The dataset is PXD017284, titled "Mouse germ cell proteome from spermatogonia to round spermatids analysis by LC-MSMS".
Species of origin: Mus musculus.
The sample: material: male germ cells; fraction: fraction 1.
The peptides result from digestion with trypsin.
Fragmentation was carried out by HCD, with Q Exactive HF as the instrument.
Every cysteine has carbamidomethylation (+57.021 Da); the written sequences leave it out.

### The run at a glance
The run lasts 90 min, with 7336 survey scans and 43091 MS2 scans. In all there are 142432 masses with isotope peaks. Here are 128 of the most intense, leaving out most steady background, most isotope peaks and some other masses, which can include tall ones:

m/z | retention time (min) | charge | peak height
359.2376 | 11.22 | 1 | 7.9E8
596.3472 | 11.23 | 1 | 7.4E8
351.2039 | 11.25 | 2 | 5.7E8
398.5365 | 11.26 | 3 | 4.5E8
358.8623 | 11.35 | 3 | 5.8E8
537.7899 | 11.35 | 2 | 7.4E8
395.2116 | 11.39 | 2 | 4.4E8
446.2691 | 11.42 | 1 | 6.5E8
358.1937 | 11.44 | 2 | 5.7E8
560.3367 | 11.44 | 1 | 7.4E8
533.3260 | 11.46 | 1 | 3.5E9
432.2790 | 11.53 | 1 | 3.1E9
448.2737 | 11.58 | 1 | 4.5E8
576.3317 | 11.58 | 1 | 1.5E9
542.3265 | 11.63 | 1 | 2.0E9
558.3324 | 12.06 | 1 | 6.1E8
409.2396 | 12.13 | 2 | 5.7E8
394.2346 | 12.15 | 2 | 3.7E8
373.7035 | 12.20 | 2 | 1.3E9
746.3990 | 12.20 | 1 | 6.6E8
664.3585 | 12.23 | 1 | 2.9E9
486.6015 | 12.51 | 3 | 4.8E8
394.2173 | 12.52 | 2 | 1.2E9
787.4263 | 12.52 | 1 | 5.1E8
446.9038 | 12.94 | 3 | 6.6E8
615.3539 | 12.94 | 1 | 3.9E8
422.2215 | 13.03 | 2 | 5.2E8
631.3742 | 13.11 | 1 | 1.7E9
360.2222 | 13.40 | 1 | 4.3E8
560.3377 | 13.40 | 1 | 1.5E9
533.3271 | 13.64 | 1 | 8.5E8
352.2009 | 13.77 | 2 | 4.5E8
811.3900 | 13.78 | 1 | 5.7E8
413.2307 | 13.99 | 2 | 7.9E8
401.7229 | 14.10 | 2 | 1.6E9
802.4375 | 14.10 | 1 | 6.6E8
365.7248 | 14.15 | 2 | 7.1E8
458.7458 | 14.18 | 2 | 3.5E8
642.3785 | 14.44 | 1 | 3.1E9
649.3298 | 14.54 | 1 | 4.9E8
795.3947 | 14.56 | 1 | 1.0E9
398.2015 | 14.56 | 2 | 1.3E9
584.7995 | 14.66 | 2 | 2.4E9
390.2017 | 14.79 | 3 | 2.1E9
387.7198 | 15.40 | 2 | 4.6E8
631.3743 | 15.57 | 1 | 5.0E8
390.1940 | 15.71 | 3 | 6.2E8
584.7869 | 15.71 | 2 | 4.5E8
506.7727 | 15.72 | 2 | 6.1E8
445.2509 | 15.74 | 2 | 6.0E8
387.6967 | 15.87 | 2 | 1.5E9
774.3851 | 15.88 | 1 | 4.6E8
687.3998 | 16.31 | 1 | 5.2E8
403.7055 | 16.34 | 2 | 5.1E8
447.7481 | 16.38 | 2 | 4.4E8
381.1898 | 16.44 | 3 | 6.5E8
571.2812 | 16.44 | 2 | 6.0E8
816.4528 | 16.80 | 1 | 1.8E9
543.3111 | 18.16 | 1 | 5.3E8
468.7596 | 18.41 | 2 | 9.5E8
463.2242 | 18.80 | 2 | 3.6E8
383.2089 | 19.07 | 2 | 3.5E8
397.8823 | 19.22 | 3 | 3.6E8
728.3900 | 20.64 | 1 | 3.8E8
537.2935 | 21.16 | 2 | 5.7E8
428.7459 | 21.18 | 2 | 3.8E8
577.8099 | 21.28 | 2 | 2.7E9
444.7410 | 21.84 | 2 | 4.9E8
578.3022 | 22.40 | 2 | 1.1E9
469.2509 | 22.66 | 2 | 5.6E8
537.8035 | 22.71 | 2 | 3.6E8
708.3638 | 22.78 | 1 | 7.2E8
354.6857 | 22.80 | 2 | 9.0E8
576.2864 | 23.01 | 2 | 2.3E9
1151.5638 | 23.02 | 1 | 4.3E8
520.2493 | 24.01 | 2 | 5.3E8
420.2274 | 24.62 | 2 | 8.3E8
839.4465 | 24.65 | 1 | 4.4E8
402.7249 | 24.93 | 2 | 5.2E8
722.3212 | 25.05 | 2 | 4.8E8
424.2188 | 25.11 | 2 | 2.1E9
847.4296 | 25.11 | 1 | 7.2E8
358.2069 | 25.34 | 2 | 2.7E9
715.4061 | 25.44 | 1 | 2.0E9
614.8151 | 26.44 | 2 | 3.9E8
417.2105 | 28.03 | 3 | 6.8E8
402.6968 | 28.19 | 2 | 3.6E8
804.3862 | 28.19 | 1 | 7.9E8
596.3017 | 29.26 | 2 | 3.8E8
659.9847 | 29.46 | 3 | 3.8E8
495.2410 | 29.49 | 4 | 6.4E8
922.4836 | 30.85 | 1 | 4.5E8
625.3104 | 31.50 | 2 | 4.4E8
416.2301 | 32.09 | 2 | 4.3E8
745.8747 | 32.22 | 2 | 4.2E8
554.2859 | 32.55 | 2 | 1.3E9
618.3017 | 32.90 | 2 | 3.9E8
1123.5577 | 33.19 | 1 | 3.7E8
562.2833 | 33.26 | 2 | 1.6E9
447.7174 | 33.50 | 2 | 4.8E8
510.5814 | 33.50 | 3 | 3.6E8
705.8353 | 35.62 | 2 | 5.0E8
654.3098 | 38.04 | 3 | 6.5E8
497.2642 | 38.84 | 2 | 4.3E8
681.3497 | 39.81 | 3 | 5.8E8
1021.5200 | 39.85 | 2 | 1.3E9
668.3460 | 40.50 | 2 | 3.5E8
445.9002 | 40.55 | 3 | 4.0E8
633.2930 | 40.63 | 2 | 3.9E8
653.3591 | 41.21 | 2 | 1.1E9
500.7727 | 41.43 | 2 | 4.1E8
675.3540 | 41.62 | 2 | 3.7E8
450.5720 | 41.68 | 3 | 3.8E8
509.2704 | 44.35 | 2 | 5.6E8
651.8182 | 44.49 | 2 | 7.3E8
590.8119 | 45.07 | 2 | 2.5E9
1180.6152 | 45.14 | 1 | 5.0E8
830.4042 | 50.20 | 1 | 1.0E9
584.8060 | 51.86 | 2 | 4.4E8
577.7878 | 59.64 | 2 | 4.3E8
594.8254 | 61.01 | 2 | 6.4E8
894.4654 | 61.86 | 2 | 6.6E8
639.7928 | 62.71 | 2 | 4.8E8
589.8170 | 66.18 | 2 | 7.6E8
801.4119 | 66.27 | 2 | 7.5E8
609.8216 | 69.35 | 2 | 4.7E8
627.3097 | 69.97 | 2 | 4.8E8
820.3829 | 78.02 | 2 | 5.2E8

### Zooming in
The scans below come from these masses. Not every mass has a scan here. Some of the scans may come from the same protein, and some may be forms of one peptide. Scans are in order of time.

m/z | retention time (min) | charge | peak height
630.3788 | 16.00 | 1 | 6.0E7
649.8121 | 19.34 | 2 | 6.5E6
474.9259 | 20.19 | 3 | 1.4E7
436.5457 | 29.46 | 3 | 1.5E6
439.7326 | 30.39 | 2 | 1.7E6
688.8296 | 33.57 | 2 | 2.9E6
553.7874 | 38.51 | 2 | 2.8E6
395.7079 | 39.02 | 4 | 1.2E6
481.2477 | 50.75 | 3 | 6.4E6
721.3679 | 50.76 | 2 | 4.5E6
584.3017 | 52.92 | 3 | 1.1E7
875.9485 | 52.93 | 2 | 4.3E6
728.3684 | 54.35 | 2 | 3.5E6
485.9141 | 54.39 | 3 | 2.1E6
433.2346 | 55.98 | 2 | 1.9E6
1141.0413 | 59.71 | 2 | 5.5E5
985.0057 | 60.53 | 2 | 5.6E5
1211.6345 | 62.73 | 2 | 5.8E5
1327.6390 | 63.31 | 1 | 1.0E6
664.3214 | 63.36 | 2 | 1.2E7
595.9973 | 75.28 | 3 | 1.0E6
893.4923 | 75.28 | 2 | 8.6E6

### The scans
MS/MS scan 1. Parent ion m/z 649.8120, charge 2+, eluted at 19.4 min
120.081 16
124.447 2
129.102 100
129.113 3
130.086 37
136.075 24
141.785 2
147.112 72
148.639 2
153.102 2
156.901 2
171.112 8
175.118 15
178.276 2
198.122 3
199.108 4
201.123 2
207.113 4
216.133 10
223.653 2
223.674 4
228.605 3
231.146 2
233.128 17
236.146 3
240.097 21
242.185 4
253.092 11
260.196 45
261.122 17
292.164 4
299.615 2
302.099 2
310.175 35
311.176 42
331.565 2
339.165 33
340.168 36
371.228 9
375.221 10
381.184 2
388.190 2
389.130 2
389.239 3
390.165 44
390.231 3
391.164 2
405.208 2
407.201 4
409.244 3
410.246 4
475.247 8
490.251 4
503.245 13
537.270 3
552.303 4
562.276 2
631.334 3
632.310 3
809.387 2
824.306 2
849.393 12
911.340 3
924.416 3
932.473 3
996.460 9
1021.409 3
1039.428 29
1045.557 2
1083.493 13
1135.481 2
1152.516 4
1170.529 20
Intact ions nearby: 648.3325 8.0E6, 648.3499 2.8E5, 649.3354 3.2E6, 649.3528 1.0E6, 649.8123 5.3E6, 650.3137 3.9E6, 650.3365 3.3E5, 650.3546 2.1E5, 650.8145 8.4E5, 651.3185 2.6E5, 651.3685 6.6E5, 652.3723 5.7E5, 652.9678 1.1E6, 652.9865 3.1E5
Marked peaks:
y1: 147.112
y2: 260.196
y3: 375.221
y4: 490.251
y8: 849.393
y9: 996.460
y10: 1083.493
y11: 1170.529
b2: 216.133
b5: 537.270
b8: 809.387
b9: 924.416
b10: 1039.428
b11: 1152.516
y1-H2O: 129.102
y1-NH3: 130.086
y2-H2O: 242.185
b2-H2O: 198.122
b2-NH3: 199.108
b10-H2O: 1021.409
b11-NH3: 1135.481
int ADD: 302.099
int SADD: 389.130
imm F: 120.081
Putative peptide: KSSFSNSADDIK - firm
From: Chromobox protein homolog 5 (Cbx5, Q61686)

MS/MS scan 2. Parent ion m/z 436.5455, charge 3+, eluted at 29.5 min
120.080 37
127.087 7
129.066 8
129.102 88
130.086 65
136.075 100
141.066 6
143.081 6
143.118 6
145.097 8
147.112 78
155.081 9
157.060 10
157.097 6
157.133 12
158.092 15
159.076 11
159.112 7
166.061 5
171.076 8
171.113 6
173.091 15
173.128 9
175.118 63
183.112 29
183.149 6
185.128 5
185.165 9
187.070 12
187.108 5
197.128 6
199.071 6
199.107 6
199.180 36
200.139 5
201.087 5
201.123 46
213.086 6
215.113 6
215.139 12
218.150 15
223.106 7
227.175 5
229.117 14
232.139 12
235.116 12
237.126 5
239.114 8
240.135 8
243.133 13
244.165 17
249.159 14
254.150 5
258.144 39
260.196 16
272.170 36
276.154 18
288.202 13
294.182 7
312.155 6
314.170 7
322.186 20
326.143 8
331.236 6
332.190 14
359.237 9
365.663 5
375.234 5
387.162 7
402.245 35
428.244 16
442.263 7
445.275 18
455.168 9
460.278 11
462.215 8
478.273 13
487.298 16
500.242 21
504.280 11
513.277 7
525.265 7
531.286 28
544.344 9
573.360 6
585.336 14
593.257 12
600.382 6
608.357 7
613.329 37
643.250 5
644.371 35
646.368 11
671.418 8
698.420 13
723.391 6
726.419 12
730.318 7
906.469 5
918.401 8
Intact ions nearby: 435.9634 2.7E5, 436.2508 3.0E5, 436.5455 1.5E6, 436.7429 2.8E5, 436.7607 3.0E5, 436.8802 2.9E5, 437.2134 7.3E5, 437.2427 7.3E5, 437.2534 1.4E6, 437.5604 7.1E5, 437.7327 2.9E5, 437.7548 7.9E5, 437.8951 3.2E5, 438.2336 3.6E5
Marked peaks:
y1: 147.112
y2: 276.154
y4: 462.215
y5: 593.257
y6: 730.318
y6^2: 365.663
y8: 918.401
b2: 227.175
y1-H2O: 129.102
y1-NH3: 130.086
y2-H2O: 258.144
a2: 199.180
int STH: 326.143
int HMAD: 455.168
imm Y: 136.075
Putative peptide: LIYSTHMADEK - firm
From: Cytoskeleton-associated protein 5 (Ckap5, A2AGT5)

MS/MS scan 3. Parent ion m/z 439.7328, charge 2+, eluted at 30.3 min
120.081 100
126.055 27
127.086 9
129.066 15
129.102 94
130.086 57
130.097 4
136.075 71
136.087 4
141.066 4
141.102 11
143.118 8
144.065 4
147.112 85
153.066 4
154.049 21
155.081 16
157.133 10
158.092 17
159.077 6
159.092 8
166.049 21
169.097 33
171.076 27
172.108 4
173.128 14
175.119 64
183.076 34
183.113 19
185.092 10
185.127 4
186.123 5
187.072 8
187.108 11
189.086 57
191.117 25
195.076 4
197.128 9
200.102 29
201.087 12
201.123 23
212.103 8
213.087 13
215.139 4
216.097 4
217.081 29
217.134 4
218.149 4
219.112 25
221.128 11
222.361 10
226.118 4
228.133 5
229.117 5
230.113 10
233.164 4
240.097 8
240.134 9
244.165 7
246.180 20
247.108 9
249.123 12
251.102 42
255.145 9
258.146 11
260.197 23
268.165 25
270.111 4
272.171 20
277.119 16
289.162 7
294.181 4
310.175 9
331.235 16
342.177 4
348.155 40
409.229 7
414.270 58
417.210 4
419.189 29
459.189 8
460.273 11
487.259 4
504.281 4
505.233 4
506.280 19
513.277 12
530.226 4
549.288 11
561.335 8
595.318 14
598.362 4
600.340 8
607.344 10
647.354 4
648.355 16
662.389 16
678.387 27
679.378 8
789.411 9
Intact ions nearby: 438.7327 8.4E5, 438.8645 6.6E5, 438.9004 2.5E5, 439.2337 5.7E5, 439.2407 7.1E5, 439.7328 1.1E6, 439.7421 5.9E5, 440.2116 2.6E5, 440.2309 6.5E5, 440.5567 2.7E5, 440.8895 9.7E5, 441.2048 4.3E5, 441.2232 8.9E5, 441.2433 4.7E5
Marked peaks:
y1: 147.112
y2: 246.180
y4: 414.270
y5: 561.335
y6: 662.389
b2: 217.081
y1-H2O: 129.102
y1-NH3: 130.086
a2: 189.086
int PAV: 268.165
int TFPA: 417.210
imm F: 120.081
Putative peptide: SETFPAVK - firm
From: AP-4 complex subunit beta-1 (Ap4b1, Q9WV76)

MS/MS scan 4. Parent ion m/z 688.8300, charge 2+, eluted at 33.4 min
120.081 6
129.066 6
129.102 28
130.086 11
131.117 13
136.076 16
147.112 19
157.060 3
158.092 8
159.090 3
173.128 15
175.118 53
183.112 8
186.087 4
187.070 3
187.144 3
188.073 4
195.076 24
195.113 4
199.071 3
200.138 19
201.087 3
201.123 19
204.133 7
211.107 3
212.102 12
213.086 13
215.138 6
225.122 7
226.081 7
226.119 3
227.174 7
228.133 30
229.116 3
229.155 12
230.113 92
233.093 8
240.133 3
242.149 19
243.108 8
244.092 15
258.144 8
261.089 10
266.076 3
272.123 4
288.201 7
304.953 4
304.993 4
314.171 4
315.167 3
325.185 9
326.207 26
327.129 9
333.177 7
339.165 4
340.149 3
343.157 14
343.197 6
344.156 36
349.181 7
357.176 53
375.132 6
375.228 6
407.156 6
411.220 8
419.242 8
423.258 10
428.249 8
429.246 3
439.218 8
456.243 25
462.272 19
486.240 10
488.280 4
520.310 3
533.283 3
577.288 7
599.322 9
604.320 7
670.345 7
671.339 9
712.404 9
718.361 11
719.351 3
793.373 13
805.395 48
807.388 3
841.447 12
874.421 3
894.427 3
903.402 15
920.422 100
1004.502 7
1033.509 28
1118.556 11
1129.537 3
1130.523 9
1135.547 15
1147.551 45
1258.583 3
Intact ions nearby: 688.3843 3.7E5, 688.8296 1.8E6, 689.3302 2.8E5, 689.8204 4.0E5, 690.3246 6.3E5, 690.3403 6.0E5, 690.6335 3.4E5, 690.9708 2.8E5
Marked peaks:
y1: 175.118
y2: 288.201
y3: 419.242
y4: 533.283
y5: 604.320
y6: 718.361
y7: 805.395
y8: 920.422
y9: 1033.509
y10: 1147.551
b2: 230.113
b3: 344.156
y1-NH3: 158.092
y8-NH3: 903.402
y10-H2O: 1129.537
y10-NH3: 1130.523
y11-NH3: 1258.583
b2-H2O: 212.102
b2-NH3: 213.086
b3-NH3: 327.129
int NA: 186.087
int NI-CO: 200.138
int IN[Deamidated]-CO: 201.123
int NI: 228.133
int IN[Deamidated]: 229.116
int QN: 243.108
Putative peptide: TQNIN[Deamidated]SNANMLR - firm
From: Cytoskeleton-associated protein 5 (Ckap5, A2AGT5)

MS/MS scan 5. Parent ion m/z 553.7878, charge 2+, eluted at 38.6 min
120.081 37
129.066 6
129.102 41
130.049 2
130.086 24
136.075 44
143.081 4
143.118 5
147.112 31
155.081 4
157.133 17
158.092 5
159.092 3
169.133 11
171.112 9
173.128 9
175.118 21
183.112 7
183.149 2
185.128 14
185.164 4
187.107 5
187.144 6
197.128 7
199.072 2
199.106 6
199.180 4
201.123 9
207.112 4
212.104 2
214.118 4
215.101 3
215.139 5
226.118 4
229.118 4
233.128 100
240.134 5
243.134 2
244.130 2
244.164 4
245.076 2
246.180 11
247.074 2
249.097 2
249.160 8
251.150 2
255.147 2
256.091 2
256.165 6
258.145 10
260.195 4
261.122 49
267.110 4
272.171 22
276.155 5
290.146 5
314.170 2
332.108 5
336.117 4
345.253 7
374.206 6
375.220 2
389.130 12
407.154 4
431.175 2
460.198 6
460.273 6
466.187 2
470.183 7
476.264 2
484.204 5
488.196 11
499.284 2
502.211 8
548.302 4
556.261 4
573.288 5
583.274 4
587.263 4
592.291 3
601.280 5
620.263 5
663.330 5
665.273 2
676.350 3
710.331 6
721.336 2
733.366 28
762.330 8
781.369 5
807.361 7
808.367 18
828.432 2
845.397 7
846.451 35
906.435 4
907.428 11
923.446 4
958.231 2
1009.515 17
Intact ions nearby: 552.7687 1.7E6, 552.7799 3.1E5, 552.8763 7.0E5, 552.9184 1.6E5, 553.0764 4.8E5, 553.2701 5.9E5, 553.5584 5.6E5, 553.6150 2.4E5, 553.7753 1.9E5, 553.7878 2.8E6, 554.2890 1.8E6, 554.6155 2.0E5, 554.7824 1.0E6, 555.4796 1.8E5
Marked peaks:
y1: 147.112
y2: 246.180
y3: 345.253
y4: 460.273
y6: 676.350
y7: 733.366
y8: 846.451
y9: 1009.515
b2: 261.122
b3: 374.206
b7: 762.330
y1-H2O: 129.102
y1-NH3: 130.086
y8-H2O: 828.432
a2: 233.128
int LG-CO: 143.118
int LG: 171.112
int DV-CO: 187.107
int DV: 215.101
int LGS-H2O: 240.134
int ED: 245.076
int LGS: 258.145
int DVV: 314.170
int SED: 332.108
int GSED: 389.130
int SEDV: 431.175
imm Y: 136.075
Putative peptide: PYLGSEDVVK - firm
From: AP-4 complex subunit beta-1 (Ap4b1, Q9WV76)

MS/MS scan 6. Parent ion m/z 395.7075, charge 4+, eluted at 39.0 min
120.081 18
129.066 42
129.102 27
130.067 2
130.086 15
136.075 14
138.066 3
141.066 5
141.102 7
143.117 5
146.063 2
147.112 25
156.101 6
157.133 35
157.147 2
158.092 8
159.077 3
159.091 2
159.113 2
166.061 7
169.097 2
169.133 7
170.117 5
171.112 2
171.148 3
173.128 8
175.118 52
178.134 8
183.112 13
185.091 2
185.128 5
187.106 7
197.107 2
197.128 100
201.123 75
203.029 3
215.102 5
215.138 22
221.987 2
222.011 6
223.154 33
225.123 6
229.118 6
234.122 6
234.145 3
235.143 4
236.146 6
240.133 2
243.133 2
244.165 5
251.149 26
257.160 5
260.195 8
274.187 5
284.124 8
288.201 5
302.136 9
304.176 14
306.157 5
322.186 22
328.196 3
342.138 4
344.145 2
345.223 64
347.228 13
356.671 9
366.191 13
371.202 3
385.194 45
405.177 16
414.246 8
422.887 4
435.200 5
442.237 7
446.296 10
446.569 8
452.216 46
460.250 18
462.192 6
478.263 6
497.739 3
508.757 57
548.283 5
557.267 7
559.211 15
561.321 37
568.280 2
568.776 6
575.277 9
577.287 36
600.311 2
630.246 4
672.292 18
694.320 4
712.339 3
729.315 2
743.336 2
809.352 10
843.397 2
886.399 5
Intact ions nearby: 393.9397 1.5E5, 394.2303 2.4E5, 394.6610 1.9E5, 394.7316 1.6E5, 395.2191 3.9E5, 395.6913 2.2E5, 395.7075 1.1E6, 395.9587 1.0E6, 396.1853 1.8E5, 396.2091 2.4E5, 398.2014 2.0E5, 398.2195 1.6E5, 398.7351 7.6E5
Marked peaks:
y1: 175.118
y2: 274.187
y3: 345.223
y4: 460.250
y5: 575.277
y6^2: 366.191
y8^2: 452.216
y9^2: 508.757
y10^2: 577.287
y10^3: 385.194
y11^3: 422.887
y12^3: 446.569
b2: 243.133
y1-NH3: 158.092
y2-NH3: 257.160
y3-NH3: 328.196
y4-H2O: 442.237
y5-H2O: 557.267
y8-NH3: 886.399
y10-H2O^2: 568.280
y10-NH3^2: 568.776
b2-H2O: 225.123
a2: 215.138
int AIH: 322.186
Putative peptide: EIAIHIGDRDN[Deamidated]AVR - firm
From: Cytoskeleton-associated protein 5 (Ckap5, A2AGT5)

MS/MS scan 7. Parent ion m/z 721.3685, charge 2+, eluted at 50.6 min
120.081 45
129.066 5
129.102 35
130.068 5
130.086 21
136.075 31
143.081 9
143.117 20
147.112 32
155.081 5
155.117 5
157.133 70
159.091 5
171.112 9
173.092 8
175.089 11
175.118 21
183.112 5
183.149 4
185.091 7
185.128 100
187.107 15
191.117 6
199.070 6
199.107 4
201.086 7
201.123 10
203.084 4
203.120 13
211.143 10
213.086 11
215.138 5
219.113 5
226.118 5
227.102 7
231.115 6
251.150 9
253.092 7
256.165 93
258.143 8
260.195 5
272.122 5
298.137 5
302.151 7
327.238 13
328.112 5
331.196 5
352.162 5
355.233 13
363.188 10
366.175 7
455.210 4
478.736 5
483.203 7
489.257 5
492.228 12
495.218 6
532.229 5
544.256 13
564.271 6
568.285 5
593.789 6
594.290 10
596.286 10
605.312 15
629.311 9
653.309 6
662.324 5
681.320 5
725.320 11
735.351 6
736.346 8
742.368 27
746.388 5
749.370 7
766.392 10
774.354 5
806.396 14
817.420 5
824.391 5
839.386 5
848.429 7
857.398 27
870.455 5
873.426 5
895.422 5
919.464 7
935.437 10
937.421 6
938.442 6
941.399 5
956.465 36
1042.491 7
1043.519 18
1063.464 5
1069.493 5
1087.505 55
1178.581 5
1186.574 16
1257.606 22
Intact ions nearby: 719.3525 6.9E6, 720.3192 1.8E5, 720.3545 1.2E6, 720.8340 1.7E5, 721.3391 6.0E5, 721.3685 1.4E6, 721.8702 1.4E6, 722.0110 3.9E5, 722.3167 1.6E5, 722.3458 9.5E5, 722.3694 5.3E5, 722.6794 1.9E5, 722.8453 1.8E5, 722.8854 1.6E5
Marked peaks:
y1: 147.112
y3: 363.188
y4: 492.228
y5: 605.312
y6: 742.368
y7: 857.398
y8: 956.465
y8^2: 478.736
y9: 1087.505
y9^2: 544.256
y10: 1186.574
y10^2: 593.789
y11: 1257.606
y11^2: 629.311
b2: 185.128
b3: 256.165
b4: 355.233
y1-H2O: 129.102
y1-NH3: 130.086
y2-H2O: 258.143
y7-H2O: 839.386
y9-H2O: 1069.493
a2: 157.133
a4: 327.238
int AV-CO: 143.117
int AV: 171.112
int VM-CO: 203.120
int VM: 231.115
int HL: 251.150
int DH: 253.092
int AVM: 302.151
int VDH: 352.162
int DHL: 366.175
int MVDH: 483.203
int DHLE: 495.218
Putative peptide: ALAVMVDHLESEK - firm
From: Cytoskeleton-associated protein 5 (Ckap5, A2AGT5)
Likely interfering peptide: KSQDVESVQEVEGPYWQR (3+, m/z 722.01): y1 175.118, y3 489.257, y5 749.370, y6 806.396, b8 873.426, y7 935.437

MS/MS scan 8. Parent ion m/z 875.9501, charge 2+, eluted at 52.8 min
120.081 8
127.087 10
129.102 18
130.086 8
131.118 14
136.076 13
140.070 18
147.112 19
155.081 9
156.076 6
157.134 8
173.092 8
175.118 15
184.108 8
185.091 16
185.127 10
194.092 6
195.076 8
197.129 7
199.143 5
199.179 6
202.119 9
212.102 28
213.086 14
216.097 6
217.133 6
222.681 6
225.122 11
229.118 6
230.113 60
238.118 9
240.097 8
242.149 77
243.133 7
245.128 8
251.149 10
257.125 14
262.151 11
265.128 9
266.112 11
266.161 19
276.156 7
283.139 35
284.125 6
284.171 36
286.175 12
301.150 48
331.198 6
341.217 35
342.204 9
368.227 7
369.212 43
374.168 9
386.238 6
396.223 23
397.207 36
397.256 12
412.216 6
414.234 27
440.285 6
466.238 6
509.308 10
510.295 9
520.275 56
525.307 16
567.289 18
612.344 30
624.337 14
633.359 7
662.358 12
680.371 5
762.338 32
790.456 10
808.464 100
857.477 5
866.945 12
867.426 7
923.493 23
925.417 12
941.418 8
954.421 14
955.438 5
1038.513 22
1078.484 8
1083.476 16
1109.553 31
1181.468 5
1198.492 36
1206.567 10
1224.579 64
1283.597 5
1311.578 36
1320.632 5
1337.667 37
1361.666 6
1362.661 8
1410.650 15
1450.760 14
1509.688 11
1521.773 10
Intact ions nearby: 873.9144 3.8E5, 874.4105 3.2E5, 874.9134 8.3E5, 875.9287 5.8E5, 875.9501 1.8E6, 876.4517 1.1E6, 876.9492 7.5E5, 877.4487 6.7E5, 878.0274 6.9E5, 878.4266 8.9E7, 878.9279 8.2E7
Marked peaks:
y1: 147.112
y2: 284.171
y3: 397.256
y4: 525.307
y5: 612.344
y7: 808.464
y8: 923.493
y9: 1038.513
y10: 1109.553
y11: 1224.579
y12: 1337.667
y13: 1450.760
y14: 1521.773
b2: 230.113
b3: 301.150
b4: 414.234
y1-H2O: 129.102
y1-NH3: 130.086
y2-H2O: 266.161
y7-H2O: 790.456
y11-H2O: 1206.567
y12-NH3: 1320.632
b2-H2O: 212.102
b2-NH3: 213.086
b3-H2O: 283.139
b3-NH3: 284.125
b4-H2O: 396.223
b4-NH3: 397.207
b5-H2O: 509.308
b5-NH3: 510.295
b6-H2O: 624.337
b9-H2O: 925.417
a2: 202.119
a4: 386.238
precursor-H2O^2: 866.945
precursor-NH3^2: 867.426
int TA-H2O: 155.081
int AL-CO: 157.134
int TA: 173.092
int AL: 185.127
int PV: 197.129
int SQ: 216.097
int LD: 229.118
int QL: 242.149
int LH: 251.149
int TAL: 286.175
int PVSQ: 412.216
int SQLH: 466.238
int PVSQLH: 662.358
Putative peptide: QTALLDADDPVSQLHK - firm
From: Recombining binding protein suppressor of hairless (Rbpj, P31266)

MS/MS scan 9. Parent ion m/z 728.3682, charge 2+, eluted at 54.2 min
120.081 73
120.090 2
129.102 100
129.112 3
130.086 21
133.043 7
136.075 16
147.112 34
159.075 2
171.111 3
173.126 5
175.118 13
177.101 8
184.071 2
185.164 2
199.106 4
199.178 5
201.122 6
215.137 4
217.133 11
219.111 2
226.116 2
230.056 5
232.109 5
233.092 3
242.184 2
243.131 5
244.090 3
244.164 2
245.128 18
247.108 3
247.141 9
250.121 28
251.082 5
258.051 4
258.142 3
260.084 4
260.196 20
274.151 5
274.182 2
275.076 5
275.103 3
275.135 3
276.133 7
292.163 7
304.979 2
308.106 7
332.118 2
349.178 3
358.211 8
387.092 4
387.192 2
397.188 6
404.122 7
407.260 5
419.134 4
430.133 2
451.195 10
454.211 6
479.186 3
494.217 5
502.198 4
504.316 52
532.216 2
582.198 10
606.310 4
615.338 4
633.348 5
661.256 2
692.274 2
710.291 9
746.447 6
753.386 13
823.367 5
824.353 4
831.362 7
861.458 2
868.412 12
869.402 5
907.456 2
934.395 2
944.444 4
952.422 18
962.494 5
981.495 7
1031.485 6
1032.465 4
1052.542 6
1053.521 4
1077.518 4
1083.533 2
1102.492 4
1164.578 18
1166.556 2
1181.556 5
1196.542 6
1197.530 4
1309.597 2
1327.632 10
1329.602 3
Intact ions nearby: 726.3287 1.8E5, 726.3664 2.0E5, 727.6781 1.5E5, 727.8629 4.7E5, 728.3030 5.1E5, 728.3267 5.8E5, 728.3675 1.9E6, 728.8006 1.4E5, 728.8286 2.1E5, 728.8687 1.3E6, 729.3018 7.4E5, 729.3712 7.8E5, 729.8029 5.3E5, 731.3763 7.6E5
Marked peaks:
y1: 147.112
y2: 260.196
y3: 407.260
y4: 504.316
y5: 633.348
y6: 746.447
y7: 861.458
y8: 962.494
y9: 1077.518
y10: 1164.578
y11: 1327.632
b2: 292.163
b4: 494.217
b6: 710.291
b7: 823.367
b8: 952.422
b10: 1196.542
b11: 1309.597
y1-H2O: 129.102
y1-NH3: 130.086
y2-H2O: 242.184
y5-H2O: 615.338
b2-H2O: 274.151
b2-NH3: 275.135
b6-H2O: 692.274
b8-H2O: 934.395
b9-H2O: 1031.485
b9-NH3: 1032.465
int IE-CO: 215.137
int PF-CO: 217.133
int IE: 243.131
int PF: 245.128
int PFL: 358.211
imm F: 120.081
imm Y: 136.075
Putative peptide: KYSDTDIEPFLK - firm
From: Cytoskeleton-associated protein 5 (Ckap5, A2AGT5)

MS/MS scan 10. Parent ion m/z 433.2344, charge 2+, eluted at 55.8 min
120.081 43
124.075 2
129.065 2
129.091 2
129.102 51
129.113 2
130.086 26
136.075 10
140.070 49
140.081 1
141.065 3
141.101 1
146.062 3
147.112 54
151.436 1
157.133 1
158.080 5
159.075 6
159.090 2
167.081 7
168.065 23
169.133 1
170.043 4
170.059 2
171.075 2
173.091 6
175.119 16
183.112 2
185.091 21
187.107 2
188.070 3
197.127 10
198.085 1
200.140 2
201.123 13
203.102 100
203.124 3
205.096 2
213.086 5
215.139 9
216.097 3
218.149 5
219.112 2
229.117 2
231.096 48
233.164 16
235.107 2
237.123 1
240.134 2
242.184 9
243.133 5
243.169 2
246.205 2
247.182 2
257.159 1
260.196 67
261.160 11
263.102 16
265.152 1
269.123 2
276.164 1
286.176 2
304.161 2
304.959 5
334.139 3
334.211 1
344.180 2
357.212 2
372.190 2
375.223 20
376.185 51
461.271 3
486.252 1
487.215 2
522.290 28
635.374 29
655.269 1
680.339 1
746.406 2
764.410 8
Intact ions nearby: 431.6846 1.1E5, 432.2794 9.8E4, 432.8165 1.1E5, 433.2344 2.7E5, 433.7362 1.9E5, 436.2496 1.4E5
Marked peaks:
y1: 147.112
y2: 260.196
y3: 375.223
y4: 522.290
y5: 635.374
y6: 764.410
b2: 231.096
b3: 344.180
y1-H2O: 129.102
y1-NH3: 130.086
y2-H2O: 242.184
y2-NH3: 243.169
y3-H2O: 357.212
y6-H2O: 746.406
b2-H2O: 213.086
a2: 203.102
int DL-CO: 201.123
int EL-CO: 215.139
int DL: 229.117
int LF-CO: 233.164
int FD-CO: 235.107
int EL: 243.133
int LF: 261.160
int FD: 263.102
int LFD: 376.185
imm F: 120.081
Putative peptide: TELFDLK - firm
From: Protein CASP (Cux1, P70403)

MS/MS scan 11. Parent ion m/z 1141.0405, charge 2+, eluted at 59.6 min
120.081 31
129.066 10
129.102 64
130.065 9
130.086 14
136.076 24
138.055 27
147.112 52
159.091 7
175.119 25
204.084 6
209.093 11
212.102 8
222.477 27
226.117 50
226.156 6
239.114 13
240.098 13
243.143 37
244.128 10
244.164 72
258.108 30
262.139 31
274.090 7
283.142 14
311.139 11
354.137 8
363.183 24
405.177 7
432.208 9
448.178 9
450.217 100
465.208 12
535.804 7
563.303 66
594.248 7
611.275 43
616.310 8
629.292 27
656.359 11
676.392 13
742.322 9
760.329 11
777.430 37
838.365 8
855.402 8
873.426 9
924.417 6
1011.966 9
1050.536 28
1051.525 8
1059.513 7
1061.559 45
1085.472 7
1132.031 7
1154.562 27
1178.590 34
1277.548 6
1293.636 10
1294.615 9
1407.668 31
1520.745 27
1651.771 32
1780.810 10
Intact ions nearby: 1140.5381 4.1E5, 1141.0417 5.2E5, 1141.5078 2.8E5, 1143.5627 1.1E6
Marked peaks:
y1: 147.112
y2: 262.139
y3: 363.183
y4: 450.217
y5: 563.303
y6: 676.392
y7: 777.430
y9: 1050.536
y11: 1178.590
y12: 1293.636
y13: 1407.668
y14: 1520.745
y15: 1651.771
y16: 1780.810
b2: 258.108
b5: 629.292
b6: 760.329
b7: 873.426
y1-H2O: 129.102
y1-NH3: 130.086
y2-H2O: 244.128
y4-H2O: 432.208
b2-H2O: 240.098
b3-H2O: 354.137
b5-H2O: 611.275
b6-H2O: 742.322
b7-H2O: 855.402
b9-NH3: 1085.472
precursor-NH3^2: 1132.031
int GA: 129.066
int NK: 243.143
imm W: 159.091
Putative peptide: EQNKEMINDGASWTIISTDK isolated at M+1 - firm
From: Recombining binding protein suppressor of hairless (Rbpj, P31266)

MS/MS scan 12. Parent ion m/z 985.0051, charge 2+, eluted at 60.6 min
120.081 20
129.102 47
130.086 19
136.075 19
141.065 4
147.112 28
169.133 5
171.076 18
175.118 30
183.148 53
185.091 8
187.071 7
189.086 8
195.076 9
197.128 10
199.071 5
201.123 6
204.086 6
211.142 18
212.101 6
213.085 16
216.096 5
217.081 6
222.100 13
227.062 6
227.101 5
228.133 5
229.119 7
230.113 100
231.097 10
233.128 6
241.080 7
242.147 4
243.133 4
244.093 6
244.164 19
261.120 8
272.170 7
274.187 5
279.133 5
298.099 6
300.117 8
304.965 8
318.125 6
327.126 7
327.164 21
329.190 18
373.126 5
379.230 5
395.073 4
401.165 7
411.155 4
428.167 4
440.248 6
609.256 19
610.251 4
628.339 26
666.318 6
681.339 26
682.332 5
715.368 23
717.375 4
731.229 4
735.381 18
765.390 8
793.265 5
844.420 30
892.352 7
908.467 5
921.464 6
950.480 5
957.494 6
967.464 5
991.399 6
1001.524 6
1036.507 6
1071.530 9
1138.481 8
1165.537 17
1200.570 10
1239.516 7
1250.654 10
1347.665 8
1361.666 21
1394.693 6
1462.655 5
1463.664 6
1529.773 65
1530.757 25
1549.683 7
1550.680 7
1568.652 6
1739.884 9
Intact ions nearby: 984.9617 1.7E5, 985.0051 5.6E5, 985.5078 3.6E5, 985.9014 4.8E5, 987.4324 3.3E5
Marked peaks:
y1: 147.112
y7: 735.381
y10: 1036.507
y11: 1165.537
y13: 1361.666
y13^2: 681.339
y15: 1529.773
y15^2: 765.390
y17: 1739.884
b2: 230.113
b3: 327.164
b4: 440.248
y1-H2O: 129.102
y1-NH3: 130.086
y2-NH3: 201.123
y7-H2O: 717.375
b2-H2O: 212.101
b2-NH3: 213.085
int PIPA: 379.230
Putative peptide: TQPIPAPVEDSVSSTIEAK - good
From: Cytoskeleton-associated protein 5 (Ckap5, A2AGT5)

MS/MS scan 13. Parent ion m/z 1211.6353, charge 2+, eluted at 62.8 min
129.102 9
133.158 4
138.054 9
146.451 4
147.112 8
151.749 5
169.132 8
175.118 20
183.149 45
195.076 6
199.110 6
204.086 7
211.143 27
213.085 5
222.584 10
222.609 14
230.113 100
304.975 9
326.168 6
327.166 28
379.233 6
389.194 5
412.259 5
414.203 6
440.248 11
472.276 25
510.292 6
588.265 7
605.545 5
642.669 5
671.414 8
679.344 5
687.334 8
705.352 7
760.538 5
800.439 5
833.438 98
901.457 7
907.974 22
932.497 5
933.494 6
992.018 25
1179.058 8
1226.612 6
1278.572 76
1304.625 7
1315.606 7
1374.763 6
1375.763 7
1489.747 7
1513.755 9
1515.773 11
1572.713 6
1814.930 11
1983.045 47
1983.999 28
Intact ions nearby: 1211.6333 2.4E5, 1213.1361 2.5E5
Compared with scan 12, this peptide measures about 453.26 Da heavier. Shared peaks include that scan's b2, b3, b4 and y1. Shifted by that mass, divided by the ion's charge: that scan's y10 to 1489.747 (y14 here), y13 to 1814.930 (y17 here), y13^2 to 907.974 (y17^2 here), y15 to 1983.045 (y19 here), y15^2 to 992.018 (y19^2 here).
Marked peaks:
y1: 147.112
y4: 472.276
y6: 671.414
y7: 800.439
y13: 1374.763
y14: 1489.747
y17: 1814.930
y17^2: 907.974
y19: 1983.045
y19^2: 992.018
b2: 230.113
b3: 327.166
b4: 440.248
b9: 933.494
y1-H2O: 129.102
b2-NH3: 213.085
b13-NH3: 1304.625
int PVE: 326.168
int PIPA: 379.233
y13 M+1: 1375.763
Putative peptide: TQPIPAPVEDSVSSTIEAKPDLK - good
From: Cytoskeleton-associated protein 5 (Ckap5, A2AGT5)

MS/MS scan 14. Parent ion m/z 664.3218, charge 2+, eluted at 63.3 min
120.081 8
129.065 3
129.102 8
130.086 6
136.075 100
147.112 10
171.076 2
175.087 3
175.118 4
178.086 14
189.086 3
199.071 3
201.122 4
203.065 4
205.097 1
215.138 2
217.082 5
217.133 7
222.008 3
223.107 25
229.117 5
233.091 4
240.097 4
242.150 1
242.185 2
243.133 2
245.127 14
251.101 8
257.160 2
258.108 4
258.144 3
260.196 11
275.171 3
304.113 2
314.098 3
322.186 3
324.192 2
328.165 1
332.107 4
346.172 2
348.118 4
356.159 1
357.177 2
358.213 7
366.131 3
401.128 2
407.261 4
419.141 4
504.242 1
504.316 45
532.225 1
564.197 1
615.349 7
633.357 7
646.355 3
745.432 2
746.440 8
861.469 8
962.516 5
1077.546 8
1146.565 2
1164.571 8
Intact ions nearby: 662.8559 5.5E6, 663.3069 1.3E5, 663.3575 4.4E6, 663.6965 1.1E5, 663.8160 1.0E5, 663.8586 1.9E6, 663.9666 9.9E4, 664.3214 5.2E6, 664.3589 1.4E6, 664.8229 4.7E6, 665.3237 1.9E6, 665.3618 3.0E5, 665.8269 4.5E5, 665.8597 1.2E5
Relative to scan 9, this peptide measures about 128.09 Da lighter. The peaks in common include that scan's y2, y3, y4, y5, y6, y7, y8 and y10. Shifted by that mass: that scan's b4 to 366.131 (b3 here).
Marked peaks:
y1: 147.112
y2: 260.196
y3: 407.261
y4: 504.316
y5: 633.357
y6: 746.440
y7: 861.469
y8: 962.516
y9: 1077.546
y10: 1164.571
b2: 251.101
b3: 366.131
y1-H2O: 129.102
y1-NH3: 130.086
y2-H2O: 242.185
y5-H2O: 615.349
y10-H2O: 1146.565
b2-H2O: 233.091
b3-H2O: 348.118
b5-H2O: 564.197
a2: 223.107
int DT-CO: 189.086
int DT-H2O: 199.071
int DI-CO: 201.122
int SD: 203.065
int IE-CO: 215.138
int DT: 217.082
int PF-CO: 217.133
int DI: 229.117
int IE: 243.133
int PF: 245.127
int SDT: 304.113
int DTD-H2O: 314.098
int DTD: 332.107
int PFL: 358.213
int SDTD: 419.141
imm F: 120.081
imm Y: 136.075
Putative peptide: YSDTDIEPFLK - firm
From: Cytoskeleton-associated protein 5 (Ckap5, A2AGT5)

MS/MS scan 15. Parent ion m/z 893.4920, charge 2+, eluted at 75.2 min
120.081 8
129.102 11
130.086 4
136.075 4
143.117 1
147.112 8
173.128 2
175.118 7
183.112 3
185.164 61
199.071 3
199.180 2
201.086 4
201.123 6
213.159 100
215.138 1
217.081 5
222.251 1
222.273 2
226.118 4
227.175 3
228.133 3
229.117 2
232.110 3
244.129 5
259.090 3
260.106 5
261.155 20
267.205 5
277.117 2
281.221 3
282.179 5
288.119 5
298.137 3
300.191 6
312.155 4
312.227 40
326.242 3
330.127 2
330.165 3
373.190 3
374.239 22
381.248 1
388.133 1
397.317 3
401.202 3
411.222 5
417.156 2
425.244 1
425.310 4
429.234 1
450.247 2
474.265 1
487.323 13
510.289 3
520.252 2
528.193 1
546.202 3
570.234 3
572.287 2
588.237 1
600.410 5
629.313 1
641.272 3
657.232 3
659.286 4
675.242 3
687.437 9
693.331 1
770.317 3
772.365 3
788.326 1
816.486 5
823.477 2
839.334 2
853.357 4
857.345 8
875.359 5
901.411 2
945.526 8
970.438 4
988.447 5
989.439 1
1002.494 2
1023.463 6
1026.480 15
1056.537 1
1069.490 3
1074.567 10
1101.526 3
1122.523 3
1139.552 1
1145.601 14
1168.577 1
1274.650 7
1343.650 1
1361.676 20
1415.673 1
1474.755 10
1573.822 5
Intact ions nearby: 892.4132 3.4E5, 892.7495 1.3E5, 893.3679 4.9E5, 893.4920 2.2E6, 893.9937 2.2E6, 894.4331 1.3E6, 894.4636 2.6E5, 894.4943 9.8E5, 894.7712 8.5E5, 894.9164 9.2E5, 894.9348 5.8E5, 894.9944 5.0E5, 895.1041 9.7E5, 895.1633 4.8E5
Marked peaks:
y1: 147.112
y2: 261.155
y3: 374.239
y4: 487.323
y5: 600.410
y6: 687.437
y7: 816.486
y8: 945.526
y9: 1074.567
y10: 1145.601
y11: 1274.650
y12: 1361.676
y13: 1474.755
y14: 1573.822
b2: 213.159
b3: 312.227
b4: 425.310
y1-H2O: 129.102
y1-NH3: 130.086
y2-NH3: 244.129
y11-NH3^2: 629.313
b11-H2O: 1168.577
a2: 185.164
a4: 397.317
int LS-CO: 173.128
int LS-H2O: 183.112
int SE-H2O: 199.071
int LI-CO: 199.180
int EA: 201.086
int LS: 201.123
int SE: 217.081
int LI: 227.175
int LN: 228.133
int EE: 259.090
int VLS-H2O: 282.179
int SEA: 288.119
int VLS: 300.191
int LSE-H2O: 312.155
int IVL: 326.242
int EAE: 330.127
int LSE: 330.165
int EEE: 388.133
int LSEA: 401.202
int VLSE: 429.234
Putative peptide: VIVLSEAEEESLILNK - firm
From: Nuclear pore complex protein Nup88 (Nup88, Q8CEC0)

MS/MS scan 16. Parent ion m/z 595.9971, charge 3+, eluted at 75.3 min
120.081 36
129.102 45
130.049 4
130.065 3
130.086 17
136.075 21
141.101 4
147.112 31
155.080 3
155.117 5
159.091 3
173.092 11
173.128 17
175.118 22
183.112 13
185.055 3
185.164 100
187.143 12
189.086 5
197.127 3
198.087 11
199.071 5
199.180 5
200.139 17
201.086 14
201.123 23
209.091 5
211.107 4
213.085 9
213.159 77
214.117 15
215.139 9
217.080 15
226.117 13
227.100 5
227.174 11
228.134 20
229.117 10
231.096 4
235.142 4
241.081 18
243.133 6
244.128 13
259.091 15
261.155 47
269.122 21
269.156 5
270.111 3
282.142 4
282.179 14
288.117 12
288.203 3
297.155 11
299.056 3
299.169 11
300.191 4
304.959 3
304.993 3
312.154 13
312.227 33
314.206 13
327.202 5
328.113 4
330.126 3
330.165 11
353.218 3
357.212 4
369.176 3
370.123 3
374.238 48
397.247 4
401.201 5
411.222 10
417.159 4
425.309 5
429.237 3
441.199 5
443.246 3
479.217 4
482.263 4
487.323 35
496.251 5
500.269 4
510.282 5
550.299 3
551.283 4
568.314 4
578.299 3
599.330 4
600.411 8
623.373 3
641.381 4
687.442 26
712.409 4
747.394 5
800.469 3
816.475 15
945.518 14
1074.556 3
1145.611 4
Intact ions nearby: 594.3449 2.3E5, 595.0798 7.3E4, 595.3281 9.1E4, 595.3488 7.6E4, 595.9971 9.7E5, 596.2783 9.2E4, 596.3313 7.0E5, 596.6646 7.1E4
Same neutral mass as scan 15, at another charge and at about the same time. Recurring here: scan 15's y3, y4, y5, y6, y7, y8, y9 and y10.
Marked peaks:
y1: 147.112
y2: 261.155
y3: 374.238
y4: 487.323
y5: 600.411
y6: 687.442
y7: 816.475
y8: 945.518
y9: 1074.556
y10: 1145.611
b2: 213.159
b3: 312.227
b4: 425.309
b6: 641.381
y1-H2O: 129.102
y1-NH3: 130.086
y2-NH3: 244.128
y3-NH3: 357.212
b6-H2O: 623.373
a2: 185.164
int EA-CO: 173.092
int LS-CO: 173.128
int LS-H2O: 183.112
int SE-CO: 189.086
int SE-H2O: 199.071
int LI-CO: 199.180
int LN-CO: 200.139
int EA: 201.086
int LS: 201.123
int SE: 217.080
int LI: 227.174
int LN: 228.134
int EE-CO: 231.096
int EE-H2O: 241.081
int EE: 259.091
int VLS-H2O: 282.179
int SEA: 288.117
int VLS: 300.191
int LSE-H2O: 312.154
int SLI: 314.206
int EAE: 330.126
int LSE: 330.165
int LSEA: 401.201
int SEAE: 417.159
int ESLI: 443.246
Putative peptide: VIVLSEAEEESLILNK - firm
From: Nuclear pore complex protein Nup88 (Nup88, Q8CEC0)

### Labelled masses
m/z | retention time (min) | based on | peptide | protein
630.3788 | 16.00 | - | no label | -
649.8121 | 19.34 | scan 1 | KSSFSNSADDIK | Cbx5
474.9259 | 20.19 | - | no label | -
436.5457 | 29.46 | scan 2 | LIYSTHMADEK | Ckap5
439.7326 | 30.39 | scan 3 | SETFPAVK | Ap4b1
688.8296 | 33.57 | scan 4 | TQNIN[Deamidated]SNANMLR | Ckap5
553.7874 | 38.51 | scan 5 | PYLGSEDVVK | Ap4b1
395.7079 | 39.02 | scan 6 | EIAIHIGDRDN[Deamidated]AVR | Ckap5
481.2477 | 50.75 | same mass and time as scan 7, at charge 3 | ALAVMVDHLESEK | Ckap5
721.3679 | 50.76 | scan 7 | ALAVMVDHLESEK | Ckap5
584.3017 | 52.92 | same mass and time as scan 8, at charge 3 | QTALLDADDPVSQLHK | Rbpj
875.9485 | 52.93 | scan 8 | QTALLDADDPVSQLHK | Rbpj
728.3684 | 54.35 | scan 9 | KYSDTDIEPFLK | Ckap5
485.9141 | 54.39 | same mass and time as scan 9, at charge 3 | KYSDTDIEPFLK | Ckap5
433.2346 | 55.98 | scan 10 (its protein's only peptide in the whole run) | TELFDLK | Cux1 (rests on one peptide)
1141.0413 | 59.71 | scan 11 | EQNKEMINDGASWTIISTDK isolated at M+1 | Rbpj
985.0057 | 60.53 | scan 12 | TQPIPAPVEDSVSSTIEAK | Ckap5
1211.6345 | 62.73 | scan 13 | TQPIPAPVEDSVSSTIEAKPDLK | Ckap5
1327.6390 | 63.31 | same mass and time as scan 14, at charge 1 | YSDTDIEPFLK | Ckap5
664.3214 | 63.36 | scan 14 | YSDTDIEPFLK | Ckap5
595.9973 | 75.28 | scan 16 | VIVLSEAEEESLILNK | Nup88
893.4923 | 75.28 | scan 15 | VIVLSEAEEESLILNK | Nup88

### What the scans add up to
- Scans 2, 4, 6, 7, 9, 12, 13 and 14: 8 peptides of Cytoskeleton-associated protein 5 (Ckap5, A2AGT5). These scans cover residues 1103-1125, 1223-1235, 1370-1383, 1442-1453, 1594-1604 and 1859-1870 of its 2032 residues.
- Scans 3 and 5: 2 peptides of AP-4 complex subunit beta-1 (Ap4b1, Q9WV76). These scans cover residues 2-11 and 466-473 of its 738 residues.
- Scans 8 and 11: 2 peptides of Recombining binding protein suppressor of hairless (Rbpj, P31266). These scans cover residues 296-311 and 342-361 of its 526 residues.